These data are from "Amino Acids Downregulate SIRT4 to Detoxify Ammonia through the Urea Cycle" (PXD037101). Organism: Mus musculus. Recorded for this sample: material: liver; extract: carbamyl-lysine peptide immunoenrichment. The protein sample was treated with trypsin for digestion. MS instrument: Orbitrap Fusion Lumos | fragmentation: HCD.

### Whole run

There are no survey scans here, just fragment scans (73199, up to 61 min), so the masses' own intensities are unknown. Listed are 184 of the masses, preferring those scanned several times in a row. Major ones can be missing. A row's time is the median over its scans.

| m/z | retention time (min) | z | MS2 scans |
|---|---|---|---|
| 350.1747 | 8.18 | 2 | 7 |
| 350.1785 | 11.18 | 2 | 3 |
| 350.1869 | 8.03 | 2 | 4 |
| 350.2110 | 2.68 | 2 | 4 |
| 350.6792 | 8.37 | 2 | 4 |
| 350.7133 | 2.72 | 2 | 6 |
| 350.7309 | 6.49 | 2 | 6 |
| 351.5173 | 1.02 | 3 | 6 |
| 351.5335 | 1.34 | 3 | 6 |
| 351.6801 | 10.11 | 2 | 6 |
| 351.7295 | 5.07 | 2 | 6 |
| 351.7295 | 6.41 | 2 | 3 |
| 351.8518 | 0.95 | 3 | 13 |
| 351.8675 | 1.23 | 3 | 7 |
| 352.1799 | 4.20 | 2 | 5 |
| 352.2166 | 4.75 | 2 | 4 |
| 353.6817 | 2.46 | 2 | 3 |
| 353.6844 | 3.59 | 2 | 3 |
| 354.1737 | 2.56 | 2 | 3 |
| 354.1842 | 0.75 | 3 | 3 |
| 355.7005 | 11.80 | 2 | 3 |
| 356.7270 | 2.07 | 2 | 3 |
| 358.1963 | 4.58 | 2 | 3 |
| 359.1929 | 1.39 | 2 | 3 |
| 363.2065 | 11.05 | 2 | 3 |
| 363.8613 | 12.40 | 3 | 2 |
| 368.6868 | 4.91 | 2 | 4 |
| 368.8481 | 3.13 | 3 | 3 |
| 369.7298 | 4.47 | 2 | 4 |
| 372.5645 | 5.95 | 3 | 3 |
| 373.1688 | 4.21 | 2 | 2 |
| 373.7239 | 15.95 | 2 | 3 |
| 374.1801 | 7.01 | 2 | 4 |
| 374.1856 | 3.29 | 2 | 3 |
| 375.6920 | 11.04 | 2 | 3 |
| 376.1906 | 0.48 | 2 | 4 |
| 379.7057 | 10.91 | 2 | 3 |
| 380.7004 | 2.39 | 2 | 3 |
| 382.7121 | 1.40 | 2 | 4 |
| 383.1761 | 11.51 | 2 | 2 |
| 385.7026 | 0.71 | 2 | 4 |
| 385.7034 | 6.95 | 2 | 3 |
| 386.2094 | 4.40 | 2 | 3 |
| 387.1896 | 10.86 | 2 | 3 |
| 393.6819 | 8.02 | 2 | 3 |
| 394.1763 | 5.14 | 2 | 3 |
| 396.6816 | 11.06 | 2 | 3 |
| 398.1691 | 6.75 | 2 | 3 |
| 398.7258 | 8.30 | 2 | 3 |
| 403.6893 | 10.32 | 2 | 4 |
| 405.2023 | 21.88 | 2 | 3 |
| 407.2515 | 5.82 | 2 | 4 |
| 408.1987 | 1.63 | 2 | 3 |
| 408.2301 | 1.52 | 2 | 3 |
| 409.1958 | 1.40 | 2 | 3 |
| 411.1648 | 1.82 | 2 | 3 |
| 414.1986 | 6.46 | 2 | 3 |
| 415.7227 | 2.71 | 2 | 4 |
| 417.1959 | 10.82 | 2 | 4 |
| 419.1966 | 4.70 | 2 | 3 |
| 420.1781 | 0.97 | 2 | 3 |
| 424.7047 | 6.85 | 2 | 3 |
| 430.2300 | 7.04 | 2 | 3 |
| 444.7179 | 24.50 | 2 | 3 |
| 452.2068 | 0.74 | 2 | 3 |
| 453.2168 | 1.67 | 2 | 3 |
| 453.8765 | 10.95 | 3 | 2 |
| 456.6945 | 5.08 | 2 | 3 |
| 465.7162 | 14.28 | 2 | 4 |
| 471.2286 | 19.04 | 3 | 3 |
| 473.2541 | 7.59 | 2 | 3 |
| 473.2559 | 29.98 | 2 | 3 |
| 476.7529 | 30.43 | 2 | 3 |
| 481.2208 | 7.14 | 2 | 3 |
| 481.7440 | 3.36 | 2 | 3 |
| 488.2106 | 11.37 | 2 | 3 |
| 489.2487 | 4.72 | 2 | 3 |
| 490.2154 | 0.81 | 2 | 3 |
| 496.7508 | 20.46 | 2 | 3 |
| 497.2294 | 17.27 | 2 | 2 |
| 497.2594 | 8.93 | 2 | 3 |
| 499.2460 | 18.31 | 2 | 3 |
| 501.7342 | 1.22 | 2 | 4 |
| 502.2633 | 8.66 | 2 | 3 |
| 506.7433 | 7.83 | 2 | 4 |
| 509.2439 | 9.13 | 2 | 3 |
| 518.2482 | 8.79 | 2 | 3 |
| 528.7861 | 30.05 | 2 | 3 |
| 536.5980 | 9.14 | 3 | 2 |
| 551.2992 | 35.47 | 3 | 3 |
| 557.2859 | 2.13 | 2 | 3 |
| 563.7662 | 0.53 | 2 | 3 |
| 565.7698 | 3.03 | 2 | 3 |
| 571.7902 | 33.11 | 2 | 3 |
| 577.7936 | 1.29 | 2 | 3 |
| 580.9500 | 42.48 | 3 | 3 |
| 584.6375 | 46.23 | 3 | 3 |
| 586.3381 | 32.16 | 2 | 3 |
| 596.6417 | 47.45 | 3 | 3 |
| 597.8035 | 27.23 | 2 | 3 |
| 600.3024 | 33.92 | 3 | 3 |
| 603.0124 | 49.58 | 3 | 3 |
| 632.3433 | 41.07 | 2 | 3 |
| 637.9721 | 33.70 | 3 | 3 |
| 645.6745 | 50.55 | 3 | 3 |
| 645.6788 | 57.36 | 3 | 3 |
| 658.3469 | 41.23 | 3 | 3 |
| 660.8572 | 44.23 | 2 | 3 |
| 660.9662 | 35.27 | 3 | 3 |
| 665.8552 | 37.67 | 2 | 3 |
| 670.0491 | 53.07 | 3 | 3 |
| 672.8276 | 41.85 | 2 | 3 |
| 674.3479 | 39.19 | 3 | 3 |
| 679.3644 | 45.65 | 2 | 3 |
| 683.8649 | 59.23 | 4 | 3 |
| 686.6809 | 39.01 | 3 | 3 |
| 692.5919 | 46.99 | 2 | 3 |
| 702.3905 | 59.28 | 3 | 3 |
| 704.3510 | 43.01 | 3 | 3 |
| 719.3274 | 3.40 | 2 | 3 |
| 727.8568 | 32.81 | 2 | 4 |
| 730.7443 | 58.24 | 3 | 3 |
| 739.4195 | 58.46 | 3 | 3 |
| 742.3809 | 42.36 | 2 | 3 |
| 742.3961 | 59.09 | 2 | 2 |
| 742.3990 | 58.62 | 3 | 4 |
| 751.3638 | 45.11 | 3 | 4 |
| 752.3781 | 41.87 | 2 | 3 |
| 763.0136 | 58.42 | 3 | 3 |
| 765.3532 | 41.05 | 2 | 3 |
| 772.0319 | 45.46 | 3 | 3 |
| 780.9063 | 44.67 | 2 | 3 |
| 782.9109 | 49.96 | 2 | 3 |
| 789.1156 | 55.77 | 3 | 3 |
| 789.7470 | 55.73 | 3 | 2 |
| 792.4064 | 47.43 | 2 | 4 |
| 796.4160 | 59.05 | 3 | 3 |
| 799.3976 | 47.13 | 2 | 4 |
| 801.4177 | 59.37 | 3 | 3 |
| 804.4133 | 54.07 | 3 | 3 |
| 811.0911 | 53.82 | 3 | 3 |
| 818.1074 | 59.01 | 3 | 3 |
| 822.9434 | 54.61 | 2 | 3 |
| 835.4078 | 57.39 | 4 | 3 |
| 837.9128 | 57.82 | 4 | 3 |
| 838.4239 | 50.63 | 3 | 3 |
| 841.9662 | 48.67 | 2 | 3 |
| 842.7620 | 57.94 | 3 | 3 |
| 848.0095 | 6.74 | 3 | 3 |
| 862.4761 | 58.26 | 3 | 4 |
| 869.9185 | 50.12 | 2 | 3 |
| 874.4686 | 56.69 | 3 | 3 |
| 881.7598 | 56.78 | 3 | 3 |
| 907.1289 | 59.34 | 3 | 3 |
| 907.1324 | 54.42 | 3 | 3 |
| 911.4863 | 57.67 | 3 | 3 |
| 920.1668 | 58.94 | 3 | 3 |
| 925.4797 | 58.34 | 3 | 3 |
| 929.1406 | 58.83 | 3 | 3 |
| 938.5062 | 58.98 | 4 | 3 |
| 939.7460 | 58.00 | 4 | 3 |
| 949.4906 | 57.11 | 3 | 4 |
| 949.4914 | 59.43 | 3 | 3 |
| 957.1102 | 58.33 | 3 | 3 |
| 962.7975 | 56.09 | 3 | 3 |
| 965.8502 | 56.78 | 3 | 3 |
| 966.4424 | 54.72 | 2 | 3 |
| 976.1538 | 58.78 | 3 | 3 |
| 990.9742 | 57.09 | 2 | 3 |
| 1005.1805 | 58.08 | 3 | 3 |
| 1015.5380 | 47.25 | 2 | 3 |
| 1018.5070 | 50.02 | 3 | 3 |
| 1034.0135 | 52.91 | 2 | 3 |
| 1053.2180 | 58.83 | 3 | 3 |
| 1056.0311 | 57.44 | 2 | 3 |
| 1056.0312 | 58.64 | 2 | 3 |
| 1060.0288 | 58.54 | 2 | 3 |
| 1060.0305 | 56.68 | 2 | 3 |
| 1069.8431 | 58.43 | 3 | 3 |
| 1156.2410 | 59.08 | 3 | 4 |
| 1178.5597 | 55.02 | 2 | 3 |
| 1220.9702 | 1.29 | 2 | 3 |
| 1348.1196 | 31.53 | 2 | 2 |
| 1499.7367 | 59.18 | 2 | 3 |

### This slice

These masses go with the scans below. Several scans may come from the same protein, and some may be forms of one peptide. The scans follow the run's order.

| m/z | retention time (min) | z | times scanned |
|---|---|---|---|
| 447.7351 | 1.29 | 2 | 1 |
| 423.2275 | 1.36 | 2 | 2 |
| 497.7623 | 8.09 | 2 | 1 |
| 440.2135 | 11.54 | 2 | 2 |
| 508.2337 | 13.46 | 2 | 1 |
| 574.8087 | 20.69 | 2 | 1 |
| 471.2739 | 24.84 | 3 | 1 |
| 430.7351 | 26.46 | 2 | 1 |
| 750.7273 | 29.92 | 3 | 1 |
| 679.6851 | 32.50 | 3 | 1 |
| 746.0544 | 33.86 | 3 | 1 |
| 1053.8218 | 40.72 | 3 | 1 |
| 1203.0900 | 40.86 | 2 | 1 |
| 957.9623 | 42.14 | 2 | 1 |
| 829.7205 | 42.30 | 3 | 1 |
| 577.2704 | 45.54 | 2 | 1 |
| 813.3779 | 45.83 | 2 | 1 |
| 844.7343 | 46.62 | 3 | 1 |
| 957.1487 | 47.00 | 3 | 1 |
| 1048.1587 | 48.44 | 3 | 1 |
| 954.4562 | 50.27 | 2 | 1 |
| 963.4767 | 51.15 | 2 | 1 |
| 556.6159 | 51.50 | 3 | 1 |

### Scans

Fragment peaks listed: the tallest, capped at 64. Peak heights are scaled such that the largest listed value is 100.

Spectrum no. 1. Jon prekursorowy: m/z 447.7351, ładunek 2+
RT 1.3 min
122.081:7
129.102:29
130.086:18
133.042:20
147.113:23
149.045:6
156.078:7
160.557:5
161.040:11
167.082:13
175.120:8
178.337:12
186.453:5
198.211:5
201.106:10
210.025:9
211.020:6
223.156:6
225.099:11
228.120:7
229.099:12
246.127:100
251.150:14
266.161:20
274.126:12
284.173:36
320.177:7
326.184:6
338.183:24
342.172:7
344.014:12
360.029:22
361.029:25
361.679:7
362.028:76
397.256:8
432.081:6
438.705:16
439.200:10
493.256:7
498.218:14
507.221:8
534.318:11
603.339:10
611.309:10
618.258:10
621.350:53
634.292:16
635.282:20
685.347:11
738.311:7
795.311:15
Peak labels: y1 (147.11), y2 (284.17), y3 (397.26), y4 (534.32), y5 (621.35), b2 (274.13), b4 (498.22), b5 (611.31), y1-H2O (129.10), y1-NH3 (130.09), y2-H2O (266.16), y5-H2O (603.34), a1 (133.04), a2 (246.13), int(ISH) (338.18)
Sequence: C[+57.0215]ISHLHK (prob. 99%)
Protein: Scaffold attachment factor B1 (Safb, D3YXK2)

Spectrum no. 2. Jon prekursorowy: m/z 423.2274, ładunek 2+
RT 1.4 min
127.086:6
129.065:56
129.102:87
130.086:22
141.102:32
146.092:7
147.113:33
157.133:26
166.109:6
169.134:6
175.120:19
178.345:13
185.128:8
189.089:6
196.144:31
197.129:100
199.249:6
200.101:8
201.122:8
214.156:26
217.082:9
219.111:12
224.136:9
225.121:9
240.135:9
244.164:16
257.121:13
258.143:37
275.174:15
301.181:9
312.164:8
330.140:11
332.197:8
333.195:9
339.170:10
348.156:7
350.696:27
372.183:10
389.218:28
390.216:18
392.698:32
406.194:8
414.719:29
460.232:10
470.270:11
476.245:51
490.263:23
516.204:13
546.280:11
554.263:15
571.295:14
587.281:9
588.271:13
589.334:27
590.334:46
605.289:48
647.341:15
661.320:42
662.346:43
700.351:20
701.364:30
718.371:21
Peak labels: y1 (147.11), y2 (275.17), y3 (332.20), y4 (389.22), y5 (476.25), y6 (589.33), b2 (129.07), b3 (257.12), y1-H2O (129.10), y1-NH3 (130.09), y2-NH3 (258.14), y4-NH3 (372.18), y7-NH3 (700.35), b7-NH3 (554.26), prec-NH3 2+ (414.72), int(SGGQ) (330.14)
Sequence: GAQLSGGQK (prob. 99%)
Protein: Phosphatidylcholine translocator ABCB4 (Abcb4, P21440) (or a close relative)

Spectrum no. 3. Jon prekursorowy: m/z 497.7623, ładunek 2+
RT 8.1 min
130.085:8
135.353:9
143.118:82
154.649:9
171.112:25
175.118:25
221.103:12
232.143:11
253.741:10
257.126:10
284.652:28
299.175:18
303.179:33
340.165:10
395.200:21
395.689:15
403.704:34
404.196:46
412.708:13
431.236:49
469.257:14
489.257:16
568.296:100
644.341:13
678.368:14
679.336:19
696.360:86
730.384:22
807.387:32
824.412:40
Peak labels: y1 (175.12), y2 (232.14), y3 (303.18), y4 (431.24), y5 (568.30), y5 2+ (284.65), y6 (696.36), y7 (824.41), y7 2+ (412.71), y8 2+ (469.26), b2 (171.11), b3 (299.18), y6-NH3 (679.34), y6-NH3 2+ (340.17), y7-NH3 (807.39), y7-NH3 2+ (404.20), a2 (143.12), prec-NH3 2+ (489.26), int(QQ) (257.13)
Sequence: GLQQHQAGR (prob. 99%)
Protein: Mitochondrial inner membrane protein Mpv17 (Mpv17, P19258)

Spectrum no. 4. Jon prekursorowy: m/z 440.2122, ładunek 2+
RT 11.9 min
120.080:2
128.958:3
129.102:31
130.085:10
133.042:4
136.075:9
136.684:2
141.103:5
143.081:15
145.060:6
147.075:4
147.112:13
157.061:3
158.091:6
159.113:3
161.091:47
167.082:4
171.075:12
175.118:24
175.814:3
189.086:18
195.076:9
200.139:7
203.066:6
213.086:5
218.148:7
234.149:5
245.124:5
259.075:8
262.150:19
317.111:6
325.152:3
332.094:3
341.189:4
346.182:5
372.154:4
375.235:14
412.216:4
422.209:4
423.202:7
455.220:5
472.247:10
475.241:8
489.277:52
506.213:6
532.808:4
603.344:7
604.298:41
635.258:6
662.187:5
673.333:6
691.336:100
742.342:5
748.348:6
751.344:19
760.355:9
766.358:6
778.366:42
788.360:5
Peak labels: y1 (175.12), y2 (262.15), y3 (375.24), y4 (489.28), y5 (604.30), y6 (691.34), y7 (778.37), b2 (189.09), y1-NH3 (158.09), y2-NH3 (245.12), y4-NH3 (472.25), y7-H2O (760.36), b2-H2O (171.08), a2 (161.09), int(SD) (203.07)
Sequence: TSSDNISR (prob. 99%)
Protein: COMM domain-containing protein 9 (Commd9, Q8K2Q0)

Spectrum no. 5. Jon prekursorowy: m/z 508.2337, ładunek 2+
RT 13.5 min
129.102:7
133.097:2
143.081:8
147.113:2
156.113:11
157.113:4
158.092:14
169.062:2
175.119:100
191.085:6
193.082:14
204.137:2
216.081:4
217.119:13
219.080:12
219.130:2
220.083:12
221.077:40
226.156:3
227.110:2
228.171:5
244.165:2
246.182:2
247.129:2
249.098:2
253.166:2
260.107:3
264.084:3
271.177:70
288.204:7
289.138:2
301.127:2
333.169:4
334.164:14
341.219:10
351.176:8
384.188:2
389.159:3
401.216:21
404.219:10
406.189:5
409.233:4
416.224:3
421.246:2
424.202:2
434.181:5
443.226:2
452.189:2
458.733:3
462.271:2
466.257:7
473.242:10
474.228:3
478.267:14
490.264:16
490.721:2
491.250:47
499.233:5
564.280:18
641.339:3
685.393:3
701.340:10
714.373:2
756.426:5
Peak labels: y1 (175.12), y3 (401.22), y4 (564.28), y5 (701.34), y5 2+ (351.18), b4 (452.19), y1-NH3 (158.09), y3-NH3 (384.19), b2-H2O (169.06), b4-H2O (434.18), prec-H2O 2+ (499.23)
Sequence: EGQHYPER (prob. 98%)
Protein: Scaffold attachment factor B1 (Safb, D3YXK2)

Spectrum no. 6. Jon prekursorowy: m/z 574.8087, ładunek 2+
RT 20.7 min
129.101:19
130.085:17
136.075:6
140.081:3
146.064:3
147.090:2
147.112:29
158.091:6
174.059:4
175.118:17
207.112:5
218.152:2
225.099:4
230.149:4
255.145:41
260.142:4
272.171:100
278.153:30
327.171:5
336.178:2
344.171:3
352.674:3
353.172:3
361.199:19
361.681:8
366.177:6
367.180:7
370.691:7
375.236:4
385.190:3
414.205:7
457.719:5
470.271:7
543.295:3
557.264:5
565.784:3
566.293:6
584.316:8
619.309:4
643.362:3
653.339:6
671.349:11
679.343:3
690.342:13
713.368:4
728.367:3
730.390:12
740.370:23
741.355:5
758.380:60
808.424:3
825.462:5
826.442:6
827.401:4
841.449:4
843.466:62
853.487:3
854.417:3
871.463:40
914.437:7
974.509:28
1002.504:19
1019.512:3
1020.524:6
Peak labels: y1 (147.11), y2 (278.15), y6 (679.34), b4 (470.27), b5 (584.32), b6 (671.35), b6 2+ (336.18), b7 (758.38), b8 (871.46), b9 (1002.50), y1-H2O (129.10), y1-NH3 (130.09), y2-H2O (260.14), b6-H2O (653.34), b6-H2O 2+ (327.17), b7-H2O (740.37), b7-NH3 (741.36), b7-H2O 2+ (370.69), a8 (843.47), a9 (974.51), prec-NH3 2+ (566.29)
Sequence: RALENSSIMK (prob. 99%)
Protein: Proline dehydrogenase 1, mitochondrial (Prodh, Q9WU79)

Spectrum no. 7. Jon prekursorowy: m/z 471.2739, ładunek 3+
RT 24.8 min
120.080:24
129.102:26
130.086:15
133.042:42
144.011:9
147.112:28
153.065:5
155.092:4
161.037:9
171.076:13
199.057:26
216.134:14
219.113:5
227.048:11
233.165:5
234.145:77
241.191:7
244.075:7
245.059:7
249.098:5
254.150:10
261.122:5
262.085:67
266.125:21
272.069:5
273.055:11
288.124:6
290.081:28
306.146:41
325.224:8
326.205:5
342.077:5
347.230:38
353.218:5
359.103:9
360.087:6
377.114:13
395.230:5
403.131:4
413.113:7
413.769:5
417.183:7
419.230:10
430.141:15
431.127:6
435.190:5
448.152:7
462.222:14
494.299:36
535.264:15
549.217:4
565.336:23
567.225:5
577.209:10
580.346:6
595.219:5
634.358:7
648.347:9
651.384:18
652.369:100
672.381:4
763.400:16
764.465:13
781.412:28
Peak labels: y1 (147.11), y3 (395.23), y4 (580.35), y5 (651.38), y6 (764.47), b2 (266.13), b5 (535.26), b6 (648.35), y1-H2O (129.10), y1-NH3 (130.09), y5-NH3 (634.36), y10-NH3 2+ (565.34), b2-NH3 (249.10), Imm-F (120.08)
Sequence: HQPTAIIAK[+57.0215]TFK (prob. 90%)
Protein: Transketolase (Tkt, P40142)

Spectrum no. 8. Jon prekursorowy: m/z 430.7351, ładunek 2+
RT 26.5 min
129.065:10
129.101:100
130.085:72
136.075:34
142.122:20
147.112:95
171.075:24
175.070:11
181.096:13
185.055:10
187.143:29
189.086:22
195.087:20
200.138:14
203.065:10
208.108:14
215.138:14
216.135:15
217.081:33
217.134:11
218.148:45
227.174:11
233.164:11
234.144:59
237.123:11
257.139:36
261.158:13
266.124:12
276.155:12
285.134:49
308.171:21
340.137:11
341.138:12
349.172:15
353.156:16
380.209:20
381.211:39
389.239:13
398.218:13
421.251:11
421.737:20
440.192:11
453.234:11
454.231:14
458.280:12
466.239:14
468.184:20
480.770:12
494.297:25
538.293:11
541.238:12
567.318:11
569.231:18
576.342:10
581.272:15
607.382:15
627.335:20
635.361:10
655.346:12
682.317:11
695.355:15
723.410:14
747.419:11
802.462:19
Peak labels: none made
Sequence: unidentified

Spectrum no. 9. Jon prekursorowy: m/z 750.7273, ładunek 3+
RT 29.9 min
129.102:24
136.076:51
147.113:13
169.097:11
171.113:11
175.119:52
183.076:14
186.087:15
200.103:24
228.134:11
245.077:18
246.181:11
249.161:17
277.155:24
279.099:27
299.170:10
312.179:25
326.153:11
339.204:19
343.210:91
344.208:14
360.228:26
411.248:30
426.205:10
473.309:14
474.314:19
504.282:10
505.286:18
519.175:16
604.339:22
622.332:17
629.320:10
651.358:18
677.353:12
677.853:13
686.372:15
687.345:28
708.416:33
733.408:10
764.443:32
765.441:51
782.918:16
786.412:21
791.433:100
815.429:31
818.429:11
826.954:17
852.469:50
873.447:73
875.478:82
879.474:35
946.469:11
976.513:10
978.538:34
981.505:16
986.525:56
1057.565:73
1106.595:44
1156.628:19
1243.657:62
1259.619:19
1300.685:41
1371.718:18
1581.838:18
Peak labels: y1 (175.12), y4 (651.36), y5 (764.44), y7 (978.54), y8 (1106.60), y9 (1243.66), y9 2+ (622.33), y10 2+ (686.37), y12 (1581.84), y12 2+ (791.43), y13 2+ (826.95), y14 2+ (875.48), y16 2+ (976.51), b2 (171.11), b3 (299.17), b13 (1371.72), y2-NH3 (343.21), y12-NH3 2+ (782.92), y13-NH3 2+ (818.43), b13-H2O 2+ (677.35), b13-NH3 2+ (677.85), int(PA) (169.10), int(GQ) (186.09), int(QV) (228.13), int(IY-CO) (249.16), int(IY) (277.16), int(PLQ) (339.20), Imm-Y (136.08)
Sequence: LGQSDPAPLQHQVDIYQK[+57.0215]R (prob. 70%); else something unlisted (prob. 30%)
Protein: Transketolase (Tkt, P40142), if the peptide is right

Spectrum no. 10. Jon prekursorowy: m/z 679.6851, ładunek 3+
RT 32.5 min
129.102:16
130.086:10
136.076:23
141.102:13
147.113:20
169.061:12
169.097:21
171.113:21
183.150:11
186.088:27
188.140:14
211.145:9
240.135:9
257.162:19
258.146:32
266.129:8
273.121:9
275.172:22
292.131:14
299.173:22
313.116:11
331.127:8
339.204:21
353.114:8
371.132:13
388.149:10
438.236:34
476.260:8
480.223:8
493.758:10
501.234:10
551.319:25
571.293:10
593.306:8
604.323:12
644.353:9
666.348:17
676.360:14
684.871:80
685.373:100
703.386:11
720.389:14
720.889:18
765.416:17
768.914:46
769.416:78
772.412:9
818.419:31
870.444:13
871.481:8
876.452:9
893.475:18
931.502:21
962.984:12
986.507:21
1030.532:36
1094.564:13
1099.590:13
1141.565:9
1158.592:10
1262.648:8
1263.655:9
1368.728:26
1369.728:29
Peak labels: y1 (147.11), y2 (275.17), y3 (438.24), y4 (551.32), y5 (666.35), y6 (765.42), y7 (893.48), y8 (1030.53), y9 (1158.59), y11 (1368.73), y11 2+ (684.87), y12 2+ (720.39), y13 2+ (768.91), b2 (171.11), b3 (299.17), b5 (501.23), y1-H2O (129.10), y1-NH3 (130.09), y2-H2O (257.16), y2-NH3 (258.15), y7-NH3 (876.45), y9-NH3 (1141.57), y9-NH3 2+ (571.29), y11-NH3 2+ (676.36), int(PA-CO) (141.10), int(PA) (169.10), int(PL-CO) (183.15), int(GQ) (186.09), int(PL) (211.15), int(GQS) (273.12), int(YQ) (292.13), int(QSD-H2O) (313.12), int(QSD) (331.13), int(PLQ) (339.20), int(GQSD) (388.15), int(PLQH) (476.26), int(HQVD) (480.22), int(PLQHQ) (604.32), int(PAPLQH) (644.35), int(PLQHQV) (703.39), Imm-Y (136.08), y11 2+ 13C (685.37), y12 2+ 13C (720.89), y13 2+ 13C (769.42), y11 13C (1369.73)
Sequence: LGQSDPAPLQHQVDIYQK (prob. 99%)
Protein: Transketolase (Tkt, P40142)

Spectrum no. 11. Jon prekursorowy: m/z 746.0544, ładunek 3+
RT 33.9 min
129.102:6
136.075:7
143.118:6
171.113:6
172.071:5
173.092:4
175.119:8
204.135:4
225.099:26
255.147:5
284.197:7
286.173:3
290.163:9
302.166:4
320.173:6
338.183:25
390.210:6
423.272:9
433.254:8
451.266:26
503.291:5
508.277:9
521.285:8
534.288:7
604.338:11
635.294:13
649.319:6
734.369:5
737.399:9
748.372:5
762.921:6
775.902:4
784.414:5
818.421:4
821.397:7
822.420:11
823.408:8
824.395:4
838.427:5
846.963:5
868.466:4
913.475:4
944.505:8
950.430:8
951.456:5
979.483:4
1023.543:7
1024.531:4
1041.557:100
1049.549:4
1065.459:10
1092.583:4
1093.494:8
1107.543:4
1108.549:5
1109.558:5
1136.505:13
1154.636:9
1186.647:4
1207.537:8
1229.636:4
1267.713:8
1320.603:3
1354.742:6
Peak labels: y1 (175.12), y8 (1092.58), y9 (1229.64), y12 2+ (784.41), y14 2+ (868.47), b2 (171.11), y12-NH3 2+ (775.90), y17-H2O 2+ (1024.53), b8-H2O (748.37), a2 (143.12), Imm-Y (136.08)
Sequence: LGQSDPAPLQHQVDIYQK[+43.0058]R (prob. 30%); else something unlisted (prob. 70%)
Protein: Transketolase (Tkt, P40142), if the peptide is right

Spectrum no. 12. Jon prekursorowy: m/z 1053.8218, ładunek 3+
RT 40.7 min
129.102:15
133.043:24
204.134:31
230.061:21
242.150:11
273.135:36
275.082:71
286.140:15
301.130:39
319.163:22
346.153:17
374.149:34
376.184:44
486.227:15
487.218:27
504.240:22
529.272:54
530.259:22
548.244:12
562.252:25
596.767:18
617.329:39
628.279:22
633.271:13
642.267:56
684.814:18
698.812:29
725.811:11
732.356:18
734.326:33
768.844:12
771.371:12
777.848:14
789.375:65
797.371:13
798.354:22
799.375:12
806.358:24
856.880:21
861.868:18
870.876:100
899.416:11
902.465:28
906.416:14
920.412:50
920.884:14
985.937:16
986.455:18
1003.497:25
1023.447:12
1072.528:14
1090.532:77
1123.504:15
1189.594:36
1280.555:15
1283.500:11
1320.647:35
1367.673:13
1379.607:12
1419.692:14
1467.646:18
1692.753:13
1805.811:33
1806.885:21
Peak labels: y2 (204.13), y3 (319.16), y4 (376.18), y5 (504.24), y6 (617.33), y7 (732.36), y8 (789.38), y9 (902.47), y10 (1003.50), y11 (1090.53), y12 (1189.59), y13 (1320.65), y14 (1419.69), b2 (275.08), b3 (374.15), b7 (798.35), b8 (899.42), b9 (986.46), b10 (1123.50), b10 2+ (562.25), b11 (1283.50), b11 2+ (642.27), b12 2+ (698.81), b13 (1467.65), b13 2+ (734.33), b14 2+ (777.85), b15 2+ (806.36), b16 2+ (870.88), b17 2+ (920.41), b18 2+ (985.94), y1-H2O (129.10), y5-NH3 (487.22), y8-H2O (771.37), y11-H2O (1072.53), b11-H2O 2+ (633.27), b12-NH3 (1379.61), b13-NH3 2+ (725.81), b14-H2O 2+ (768.84), b16-H2O 2+ (861.87), a1 (133.04), a3 (346.15), int(LQ) (242.15), int(GEV) (286.14)
Sequence: C[+57.0215]NVSSLHTSHC[+57.0215]LASGEVMVSTLGDLQGN[+0.9840]GK (prob. 98%)
Protein: Methanethiol oxidase (Selenbp1, P17563)

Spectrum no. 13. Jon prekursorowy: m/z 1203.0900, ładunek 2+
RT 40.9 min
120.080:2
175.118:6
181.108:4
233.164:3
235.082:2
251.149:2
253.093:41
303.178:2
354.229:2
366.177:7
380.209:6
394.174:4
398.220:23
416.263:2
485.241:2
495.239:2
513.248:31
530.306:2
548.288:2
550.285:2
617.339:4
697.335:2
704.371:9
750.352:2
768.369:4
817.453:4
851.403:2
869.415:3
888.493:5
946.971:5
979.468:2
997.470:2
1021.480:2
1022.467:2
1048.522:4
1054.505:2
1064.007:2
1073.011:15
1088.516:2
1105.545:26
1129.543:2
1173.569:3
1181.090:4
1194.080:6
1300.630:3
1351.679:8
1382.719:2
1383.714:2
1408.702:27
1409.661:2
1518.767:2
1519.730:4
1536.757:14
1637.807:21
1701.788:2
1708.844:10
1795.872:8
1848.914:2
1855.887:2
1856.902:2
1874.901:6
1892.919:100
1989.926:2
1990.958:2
Peak labels: y1 (175.12), y2 (303.18), y3 (416.26), y4 (530.31), y5 (617.34), y6 (704.37), y7 (817.45), y8 (888.49), y9 (1048.52), y10 (1105.55), y12 (1351.68), y13 (1408.70), y14 (1536.76), y15 (1637.81), y16 (1708.84), y17 (1795.87), y18 (1892.92), y18 2+ (946.97), y20 2+ (1073.01), y21 2+ (1129.54), b3 (398.22), b4 (513.25), b6 (697.34), b7 (768.37), b8 (869.42), b9 (997.47), b10 (1054.51), b12 (1300.63), b16 2+ (851.40), b19 (1989.93), y10-NH3 (1088.52), y14-H2O (1518.77), y14-NH3 (1519.73), y18-H2O (1874.90), y20-H2O 2+ (1064.01), b3-H2O (380.21), b4-H2O (495.24), b7-H2O (750.35), b9-H2O (979.47), a2 (233.16), prec-H2O 2+ (1194.08), int(LH) (251.15), int(HD) (253.09), int(LHD) (366.18), Imm-F (120.08)
Sequence: FLHDPSATQGFVGC[+57.0215]ALSSNIQR (prob. 99%)
Protein: Methanethiol oxidase (Selenbp1, P17563) (or a close relative)

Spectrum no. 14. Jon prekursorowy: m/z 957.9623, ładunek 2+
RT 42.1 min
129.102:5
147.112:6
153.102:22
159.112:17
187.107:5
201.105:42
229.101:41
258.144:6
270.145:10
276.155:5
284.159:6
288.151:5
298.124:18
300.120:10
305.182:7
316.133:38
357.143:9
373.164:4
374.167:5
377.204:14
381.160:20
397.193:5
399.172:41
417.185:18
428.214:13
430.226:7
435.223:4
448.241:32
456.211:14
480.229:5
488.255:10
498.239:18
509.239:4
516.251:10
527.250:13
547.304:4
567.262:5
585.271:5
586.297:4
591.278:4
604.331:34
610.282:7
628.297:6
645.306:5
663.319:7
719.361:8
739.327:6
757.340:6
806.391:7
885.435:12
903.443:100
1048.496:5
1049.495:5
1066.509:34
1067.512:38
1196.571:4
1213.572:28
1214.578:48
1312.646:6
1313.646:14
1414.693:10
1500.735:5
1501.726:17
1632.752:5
Peak labels: y1 (147.11), y2 (276.16), y3 (377.20), y4 (448.24), y5 (547.30), y6 (604.33), y7 (719.36), y8 (806.39), y9 (903.44), y10 (1066.51), y11 (1213.57), y12 (1312.65), y14 (1500.74), b2 (187.11), b3 (284.16), b11 (1196.57), y1-H2O (129.10), y2-H2O (258.14), y4-H2O (430.23), y9-H2O (885.44), y10-H2O (1048.50), y10-NH3 (1049.50), b4-H2O (397.19), b6-H2O (585.27), a2 (159.11), int(PMS-H2O) (298.12), int(PSD) (300.12), int(PMS) (316.13), int(PSDG) (357.14), int(STVF) (435.22), int(PSDGV) (456.21), int(PMSTV) (516.25), int(PSDGVA) (527.25), int(PMSTVF) (663.32), y10 13C (1067.51)
Sequence: SVPMSTVFYPSDGVATEK (prob. 95%); else SVPMTSVFYPSDGVATEK (prob. 5%)
The order of two neighbouring residues is in doubt.
Protein: Transketolase (Tkt, P40142)

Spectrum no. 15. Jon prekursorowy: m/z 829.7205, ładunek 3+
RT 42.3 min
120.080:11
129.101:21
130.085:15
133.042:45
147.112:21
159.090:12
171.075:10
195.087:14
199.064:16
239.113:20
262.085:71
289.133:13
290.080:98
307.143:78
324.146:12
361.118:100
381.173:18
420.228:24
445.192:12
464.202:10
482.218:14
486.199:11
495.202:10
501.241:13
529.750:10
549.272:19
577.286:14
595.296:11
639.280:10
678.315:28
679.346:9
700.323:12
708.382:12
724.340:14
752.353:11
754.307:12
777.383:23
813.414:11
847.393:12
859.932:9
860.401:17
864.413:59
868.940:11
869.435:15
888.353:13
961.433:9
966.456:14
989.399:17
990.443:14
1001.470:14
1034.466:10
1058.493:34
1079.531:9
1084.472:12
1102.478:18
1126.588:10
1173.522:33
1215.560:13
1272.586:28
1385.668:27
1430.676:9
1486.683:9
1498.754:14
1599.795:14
Peak labels: y1 (147.11), y2 (307.14), y3 (420.23), y4 (549.27), y5 (678.32), y6 (777.38), y7 (864.41), y8 (1001.47), y8 2+ (501.24), y9 (1058.49), y9 2+ (529.75), y10 (1173.52), y11 (1272.59), y12 (1385.67), y13 (1498.75), y14 (1599.80), y15 2+ (868.94), b2 (290.08), b3 (361.12), b7 (888.35), b8 (989.40), b8 2+ (495.20), b9 (1102.48), b10 (1215.56), b13 (1486.68), b18 2+ (1034.47), y1-H2O (129.10), y1-NH3 (130.09), y2-H2O (289.13), y7-NH3 (847.39), y15-H2O 2+ (859.93), b8-H2O 2+ (486.20), b9-H2O (1084.47), a1 (133.04), a2 (262.09), int(GH) (195.09), int(HT) (239.11), int(WH) (324.15), int(SVEE) (445.19), int(GWHT) (482.22), Imm-F (120.08), Imm-W (159.09), y15 2+ 13C (869.44)
Sequence: C[+57.0215]EAFGWHTIIVDGHSVEELC[+57.0215]K (prob. 99%)
Protein: Transketolase (Tkt, P40142)

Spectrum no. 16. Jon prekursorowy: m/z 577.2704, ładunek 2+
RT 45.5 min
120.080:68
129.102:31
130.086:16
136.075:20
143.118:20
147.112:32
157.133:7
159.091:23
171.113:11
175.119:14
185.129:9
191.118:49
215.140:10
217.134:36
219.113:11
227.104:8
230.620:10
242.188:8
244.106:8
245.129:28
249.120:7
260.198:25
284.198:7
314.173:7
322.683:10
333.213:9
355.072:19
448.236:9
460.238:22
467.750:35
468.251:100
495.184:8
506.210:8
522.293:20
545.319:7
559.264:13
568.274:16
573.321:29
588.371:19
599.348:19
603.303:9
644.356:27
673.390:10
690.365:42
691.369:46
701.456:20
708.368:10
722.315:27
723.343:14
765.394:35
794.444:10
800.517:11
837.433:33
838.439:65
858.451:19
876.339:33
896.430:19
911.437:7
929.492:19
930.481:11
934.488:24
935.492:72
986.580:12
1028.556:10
Peak labels: y1 (147.11), y2 (260.20), y4 (522.29), y5 (708.37), y6 (765.39), y7 (896.43), y1-H2O (129.10), y1-NH3 (130.09), y2-H2O (242.19), y5-H2O (690.37), b7-H2O (876.34), prec-H2O 2+ (568.27), Imm-F (120.08), Imm-W (159.09)
Sequence: QEMGWFDIK (prob. 99%)
Protein: Phosphatidylcholine translocator ABCB4 (Abcb4, P21440)

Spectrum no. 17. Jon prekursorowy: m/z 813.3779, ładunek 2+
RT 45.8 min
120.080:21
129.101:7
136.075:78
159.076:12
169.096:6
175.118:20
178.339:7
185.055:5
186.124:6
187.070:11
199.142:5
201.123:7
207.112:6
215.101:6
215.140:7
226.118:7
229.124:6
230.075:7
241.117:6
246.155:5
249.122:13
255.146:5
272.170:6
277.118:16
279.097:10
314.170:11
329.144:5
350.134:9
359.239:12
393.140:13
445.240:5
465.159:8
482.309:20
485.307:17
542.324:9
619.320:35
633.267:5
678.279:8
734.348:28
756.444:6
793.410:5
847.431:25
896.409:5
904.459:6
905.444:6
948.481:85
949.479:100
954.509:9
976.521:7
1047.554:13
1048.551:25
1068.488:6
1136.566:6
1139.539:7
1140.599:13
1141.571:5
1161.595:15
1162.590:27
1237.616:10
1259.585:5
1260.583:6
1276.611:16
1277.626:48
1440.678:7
Peak labels: y1 (175.12), y2 (246.16), y3 (359.24), y5 (619.32), y6 (734.35), y7 (847.43), y8 (948.48), y9 (1047.55), y10 (1161.60), y11 (1276.61), b2 (187.07), b3 (350.13), b4 (465.16), b6 (678.28), y11-NH3 (1259.59), a2 (159.08), int(VT) (201.12), int(TL) (215.14), int(DN) (230.08), int(YD) (279.10), int(ELA) (314.17), int(DNV) (329.14), int(YDN) (393.14), Imm-Y (136.08), y8 13C (949.48), y11-NH3 13C (1260.58)
Sequence: DAYDNVTLDMELAR (prob. 99%)
Protein: Proline dehydrogenase 1, mitochondrial (Prodh, Q9WU79)

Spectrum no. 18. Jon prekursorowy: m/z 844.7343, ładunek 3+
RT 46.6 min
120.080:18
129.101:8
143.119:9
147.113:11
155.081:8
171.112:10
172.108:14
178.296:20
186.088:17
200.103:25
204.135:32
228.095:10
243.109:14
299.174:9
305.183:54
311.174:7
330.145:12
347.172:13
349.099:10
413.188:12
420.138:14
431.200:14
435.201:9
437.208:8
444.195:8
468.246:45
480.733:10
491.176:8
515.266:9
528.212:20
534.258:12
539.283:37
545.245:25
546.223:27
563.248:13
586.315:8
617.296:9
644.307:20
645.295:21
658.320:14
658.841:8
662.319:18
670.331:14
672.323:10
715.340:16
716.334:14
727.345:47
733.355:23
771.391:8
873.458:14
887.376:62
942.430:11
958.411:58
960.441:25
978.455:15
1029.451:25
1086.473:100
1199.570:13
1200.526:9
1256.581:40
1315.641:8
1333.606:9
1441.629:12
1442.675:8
Peak labels: y1 (147.11), y2 (204.14), y3 (305.18), y4 (468.25), y5 (539.28), y6 (670.33), y7 (727.35), y8 (887.38), y8 2+ (444.20), y9 (958.41), y10 (1029.45), y11 (1086.47), y12 (1199.57), y13 (1256.58), b2 (200.10), b3 (347.17), b5 (563.25), b6 (662.32), b7 (733.36), b10 (978.46), y1-H2O (129.10), b3-NH3 (330.15), b5-NH3 (546.22), b6-H2O (644.31), b6-NH3 (645.30), b7-H2O (715.34), b7-NH3 (716.33), b10-H2O (960.44), b14-H2O (1315.64), a2 (172.11), int(VA-CO) (143.12), int(VA) (171.11), int(GQ) (186.09), int(GQG) (243.11), int(LGQ) (299.17), int(C[+57.0215]GM) (349.10), int(AC[+57.0215]GM) (420.14), Imm-F (120.08)
Sequence: QAFTDVATGSLGQGLGAAC[+57.0215]GMAYTGK (prob. 99%)
Protein: Transketolase (Tkt, P40142)

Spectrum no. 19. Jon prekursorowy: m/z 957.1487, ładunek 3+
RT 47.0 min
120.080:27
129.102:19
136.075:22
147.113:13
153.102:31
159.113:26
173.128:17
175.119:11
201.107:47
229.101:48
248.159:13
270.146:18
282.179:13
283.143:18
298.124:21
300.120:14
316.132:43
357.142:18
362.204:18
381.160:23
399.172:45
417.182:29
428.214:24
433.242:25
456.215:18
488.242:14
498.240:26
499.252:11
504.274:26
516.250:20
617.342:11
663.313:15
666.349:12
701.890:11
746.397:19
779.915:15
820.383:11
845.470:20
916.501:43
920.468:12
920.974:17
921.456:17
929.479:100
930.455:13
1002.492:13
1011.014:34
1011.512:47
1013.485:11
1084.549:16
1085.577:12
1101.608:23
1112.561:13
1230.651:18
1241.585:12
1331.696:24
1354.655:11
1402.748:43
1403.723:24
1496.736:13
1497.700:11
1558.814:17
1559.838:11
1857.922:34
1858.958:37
Against scan 14, the neutral mass is about 954.51 Da heavier. Recurring here: that scan's y1. Moved by the same mass: scan 14's y2 to 1230.65 (y11 here), y3 to 1331.70 (y12 here), y4 to 1402.75 (y13 here), y6 to 1558.81 (y15 here), y9 to 1857.92 (y18 here).
Peak labels: y1 (147.11), y2 (248.16), y3 (362.20), y4 (433.24), y5 (504.27), y7 (746.40), y8 (845.47), y9 (916.50), y10 (1101.61), y11 (1230.65), y12 (1331.70), y12 2+ (666.35), y13 (1402.75), y13 2+ (701.89), y15 (1558.81), y15 2+ (779.92), y18 (1857.92), y18 2+ (929.48), y19 2+ (1011.01), y20 2+ (1084.55), y1-H2O (129.10), y18-H2O 2+ (920.47), y18-NH3 2+ (920.97), y19-NH3 2+ (1002.49), a2 (159.11), int(PM) (229.10), int(PMS) (316.13), int(PMSTVF) (663.31), Imm-F (120.08), Imm-Y (136.08), y19 2+ 13C (1011.51)
Sequence: SVPMSTVFYPSDGVATEK[+57.0215]AVELAANTK (prob. 90%)
Protein: Transketolase (Tkt, P40142)

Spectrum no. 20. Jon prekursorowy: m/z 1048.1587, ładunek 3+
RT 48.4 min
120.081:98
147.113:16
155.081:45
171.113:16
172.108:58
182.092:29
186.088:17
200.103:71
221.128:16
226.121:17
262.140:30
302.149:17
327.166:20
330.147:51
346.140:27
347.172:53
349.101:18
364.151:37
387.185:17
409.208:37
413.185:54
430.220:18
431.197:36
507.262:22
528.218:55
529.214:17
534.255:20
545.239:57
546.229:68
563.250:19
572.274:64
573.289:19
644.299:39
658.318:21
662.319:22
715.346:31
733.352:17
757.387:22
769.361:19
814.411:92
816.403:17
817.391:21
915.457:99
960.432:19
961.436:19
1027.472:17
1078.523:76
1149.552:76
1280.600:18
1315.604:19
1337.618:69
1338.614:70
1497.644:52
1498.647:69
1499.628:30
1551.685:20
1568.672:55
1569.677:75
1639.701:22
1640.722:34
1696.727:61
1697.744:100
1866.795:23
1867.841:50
Compared with scan 18, this peptide measures about 610.27 Da heavier. Shared peaks include that scan's b2, b3, b5, b6, b7 and y1. Moved by the same mass: scan 18's y2 to 814.41 (y6 here), y3 to 915.46 (y7 here), y4 to 1078.52 (y8 here), y5 to 1149.55 (y9 here), y6 to 1280.60 (y10 here).
Peak labels: y1 (147.11), y2 (262.14), y3 (409.21), y4 (572.27), y5 (757.39), y6 (814.41), y7 (915.46), y8 (1078.52), y9 (1149.55), y10 (1280.60), y11 (1337.62), y12 (1497.64), y13 (1568.67), y15 (1696.73), b2 (200.10), b3 (347.17), b5 (563.25), b6 (662.32), b7 (733.35), b2-H2O (182.09), b3-NH3 (330.15), b4-NH3 (431.20), b5-H2O (545.24), b6-H2O (644.30), b7-H2O (715.35), b10-H2O (960.43), b10-NH3 (961.44), a2 (172.11), int(VA) (171.11), int(GQ) (186.09), int(FTD-H2O) (346.14), int(C[+57.0215]GM) (349.10), int(FTD) (364.15), int(TDVA) (387.19), Imm-F (120.08), y11 13C (1338.61), y12 13C (1498.65), y13 13C (1569.68), y15 13C (1697.74)
Sequence: QAFTDVATGSLGQGLGAAC[+57.0215]GMAYTGK[+57.0215]YFDK (prob. 90%)
Protein: Transketolase (Tkt, P40142)

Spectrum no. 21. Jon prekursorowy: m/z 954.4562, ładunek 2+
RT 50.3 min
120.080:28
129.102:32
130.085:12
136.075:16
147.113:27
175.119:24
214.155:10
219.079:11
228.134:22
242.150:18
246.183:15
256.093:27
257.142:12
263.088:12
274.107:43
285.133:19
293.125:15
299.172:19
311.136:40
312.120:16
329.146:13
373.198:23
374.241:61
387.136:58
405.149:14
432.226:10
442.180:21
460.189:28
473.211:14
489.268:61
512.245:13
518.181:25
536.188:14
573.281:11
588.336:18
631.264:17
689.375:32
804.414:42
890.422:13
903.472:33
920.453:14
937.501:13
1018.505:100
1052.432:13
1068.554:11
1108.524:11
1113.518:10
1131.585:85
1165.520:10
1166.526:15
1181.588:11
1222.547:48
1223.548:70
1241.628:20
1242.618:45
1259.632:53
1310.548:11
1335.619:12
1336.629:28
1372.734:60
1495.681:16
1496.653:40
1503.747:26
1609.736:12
Peak labels: y1 (147.11), y4 (374.24), y5 (489.27), y6 (588.34), y7 (689.38), y8 (804.41), y9 (903.47), y10 (1018.51), y11 (1131.59), y12 (1259.63), y13 (1372.73), y14 (1503.75), b3 (274.11), b4 (405.15), b5 (536.19), b8 (890.42), y1-H2O (129.10), y1-NH3 (130.09), y12-H2O (1241.63), y12-NH3 (1242.62), b3-H2O (256.09), b4-H2O (387.14), b5-H2O (518.18), b6-H2O (631.26), int(LQ-CO) (214.16), int(SM) (219.08), int(GGL) (228.13), int(LQ) (242.15), int(MM) (263.09), int(VN[+0.9840]GG) (329.15)
Sequence: EGSMMLQIDVDTVN[+0.9840]GGLK (prob. 99%)
Protein: Methanethiol oxidase (Selenbp1, P17563)

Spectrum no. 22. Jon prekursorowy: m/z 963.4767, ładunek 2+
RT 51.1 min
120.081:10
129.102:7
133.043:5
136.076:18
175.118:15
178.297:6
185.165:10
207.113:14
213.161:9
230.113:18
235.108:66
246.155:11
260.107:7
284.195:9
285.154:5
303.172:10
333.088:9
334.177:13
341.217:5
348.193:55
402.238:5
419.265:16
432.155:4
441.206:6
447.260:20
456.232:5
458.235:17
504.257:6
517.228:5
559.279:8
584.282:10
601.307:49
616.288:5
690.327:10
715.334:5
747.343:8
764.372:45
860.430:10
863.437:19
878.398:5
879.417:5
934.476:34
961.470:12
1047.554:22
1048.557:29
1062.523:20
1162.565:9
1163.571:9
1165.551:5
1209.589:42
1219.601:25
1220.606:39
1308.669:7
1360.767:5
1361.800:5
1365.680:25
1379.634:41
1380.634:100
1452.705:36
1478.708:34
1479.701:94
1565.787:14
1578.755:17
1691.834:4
Peak labels: y1 (175.12), y4 (458.24), y5 (559.28), y6 (690.33), y8 (860.43), y9 (961.47), y10 (1062.52), y11 (1209.59), y12 (1308.67), y13 (1365.68), y14 (1452.71), b3 (230.11), b16 (1565.79), y4-NH3 (441.21), b5-H2O (456.23), int(AGM) (260.11), Imm-F (120.08)
Sequence: TAGMLSGVFTTGIMTPGER (prob. 99%)
Protein: Mitochondrial carnitine/acylcarnitine carrier protein (Slc25a20, Q9Z2Z6)
Likely co-fragmented peptide: YALVVC[+57.0215]GDIAVYPSGNAR/2 at m/z 962.98, with b2 (235.11), y2 (246.16), b3 (348.19), b4 (447.26), y6 (601.31), y7 (764.37), y8 (863.44), y9 (934.48), y10 (1047.55), y12 (1219.60), y13 (1379.63), y14 (1478.71)

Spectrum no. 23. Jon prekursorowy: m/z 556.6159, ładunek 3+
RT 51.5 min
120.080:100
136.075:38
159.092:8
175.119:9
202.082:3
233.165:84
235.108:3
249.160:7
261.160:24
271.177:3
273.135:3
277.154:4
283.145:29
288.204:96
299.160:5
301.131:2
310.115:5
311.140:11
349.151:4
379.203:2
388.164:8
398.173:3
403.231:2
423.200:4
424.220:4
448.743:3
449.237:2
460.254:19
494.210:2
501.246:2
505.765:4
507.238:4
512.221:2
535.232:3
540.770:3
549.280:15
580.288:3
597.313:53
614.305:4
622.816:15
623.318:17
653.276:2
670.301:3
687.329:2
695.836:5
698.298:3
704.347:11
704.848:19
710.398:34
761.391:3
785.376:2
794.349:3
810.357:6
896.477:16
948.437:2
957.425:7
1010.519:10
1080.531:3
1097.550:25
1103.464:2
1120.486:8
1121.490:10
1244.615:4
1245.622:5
Peak labels: y1 (175.12), y2 (288.20), y3 (403.23), y4 (460.25), y5 (597.31), y5 2+ (299.16), y6 (710.40), y7 (896.48), y7 2+ (448.74), y8 (1010.52), y8 2+ (505.77), y9 (1097.55), y9 2+ (549.28), y10 (1244.62), y10 2+ (622.82), y11 2+ (704.35), b2 (261.16), b3 (424.22), y2-NH3 (271.18), y5-NH3 (580.29), y9-NH3 (1080.53), y9-NH3 2+ (540.77), y10-NH3 2+ (614.31), y11-NH3 2+ (695.84), a2 (233.17), int(SN) (202.08), int(FS) (235.11), int(LY-CO) (249.16), int(NW-CO) (273.14), int(LY) (277.15), int(YF-CO) (283.15), int(NW) (301.13), int(HGD) (310.12), int(YF) (311.14), int(FSN) (349.15), int(SNW) (388.16), int(YFS) (398.17), int(LHGD) (423.20), int(SNWL) (501.25), int(FSNW) (535.23), Imm-F (120.08), Imm-Y (136.08), Imm-W (159.09), y10 2+ 13C (623.32), y11 2+ 13C (704.85), y10 13C (1245.62)
Sequence: FLYFSNWLHGDIR (prob. 99%)
Protein: Methanethiol oxidase (Selenbp1, P17563) (or a close relative)

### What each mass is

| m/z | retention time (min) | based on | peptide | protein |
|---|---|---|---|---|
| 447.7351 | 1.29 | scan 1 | C[+57.0215]ISHLHK | Safb |
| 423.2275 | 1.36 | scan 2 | GAQLSGGQK | Abcb4 (or a close relative) |
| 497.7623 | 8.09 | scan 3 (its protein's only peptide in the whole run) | GLQQHQAGR | Mpv17 (rests on one peptide) |
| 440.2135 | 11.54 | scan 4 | TSSDNISR | Commd9 |
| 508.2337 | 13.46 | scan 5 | EGQHYPER | Safb |
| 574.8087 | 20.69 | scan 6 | RALENSSIMK | Prodh |
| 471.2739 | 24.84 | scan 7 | HQPTAIIAK[+57.0215]TFK | Tkt |
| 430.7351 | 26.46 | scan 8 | unknown | - |
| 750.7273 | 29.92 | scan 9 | LGQSDPAPLQHQVDIYQK[+57.0215]R (uncertain) | Tkt, if the peptide is right |
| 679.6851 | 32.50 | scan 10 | LGQSDPAPLQHQVDIYQK | Tkt |
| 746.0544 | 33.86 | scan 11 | LGQSDPAPLQHQVDIYQK[+43.0058]R (only a guess) | Tkt, if the peptide is right |
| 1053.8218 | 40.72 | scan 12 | C[+57.0215]NVSSLHTSHC[+57.0215]LASGEVMVSTLGDLQGN[+0.9840]GK | Selenbp1 |
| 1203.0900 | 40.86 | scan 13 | FLHDPSATQGFVGC[+57.0215]ALSSNIQR | Selenbp1 (or a close relative) |
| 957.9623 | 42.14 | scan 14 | SVPMSTVFYPSDGVATEK | Tkt |
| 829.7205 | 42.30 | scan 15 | C[+57.0215]EAFGWHTIIVDGHSVEELC[+57.0215]K | Tkt |
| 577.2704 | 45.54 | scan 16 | QEMGWFDIK | Abcb4 |
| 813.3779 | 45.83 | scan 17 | DAYDNVTLDMELAR | Prodh |
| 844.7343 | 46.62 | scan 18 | QAFTDVATGSLGQGLGAAC[+57.0215]GMAYTGK | Tkt |
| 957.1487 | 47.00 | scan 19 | SVPMSTVFYPSDGVATEK[+57.0215]AVELAANTK | Tkt |
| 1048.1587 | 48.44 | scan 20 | QAFTDVATGSLGQGLGAAC[+57.0215]GMAYTGK[+57.0215]YFDK | Tkt |
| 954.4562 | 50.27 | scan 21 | EGSMMLQIDVDTVN[+0.9840]GGLK | Selenbp1 |
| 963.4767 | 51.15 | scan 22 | TAGMLSGVFTTGIMTPGER | Slc25a20 |
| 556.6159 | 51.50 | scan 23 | FLYFSNWLHGDIR | Selenbp1 (or a close relative) |

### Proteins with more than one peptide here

- Scans 1 and 5: 2 peptides of Scaffold attachment factor B1 (Safb, D3YXK2). These scans cover residues 485-491 and 798-805 of its 937 residues.
- Scans 2 and 16: 2 peptides of Phosphatidylcholine translocator ABCB4 (Abcb4, P21440). These scans cover residues 157-165 and 527-535 of its 1276 residues. 1 of the peptides could also come from a close relative.
- Scans 6 and 17: 2 peptides of Proline dehydrogenase 1, mitochondrial (Prodh, Q9WU79). These scans cover residues 417-430 and 563-572 of its 599 residues.
- Scans 7, 10, 14, 15, 18, 19 and 20: 7 peptides of Transketolase (Tkt, P40142). These scans cover residues 115-144, 187-204, 206-226, 233-244 and 439-465 of its 623 residues. Scans 9 and 11 may belong here too.
- Scans 12, 13, 21 and 23: 4 peptides of Methanethiol oxidase (Selenbp1, P17563). These scans cover residues 131-160, 255-276, 321-333 and 420-437 of its 472 residues. 2 of the peptides could also come from a close relative.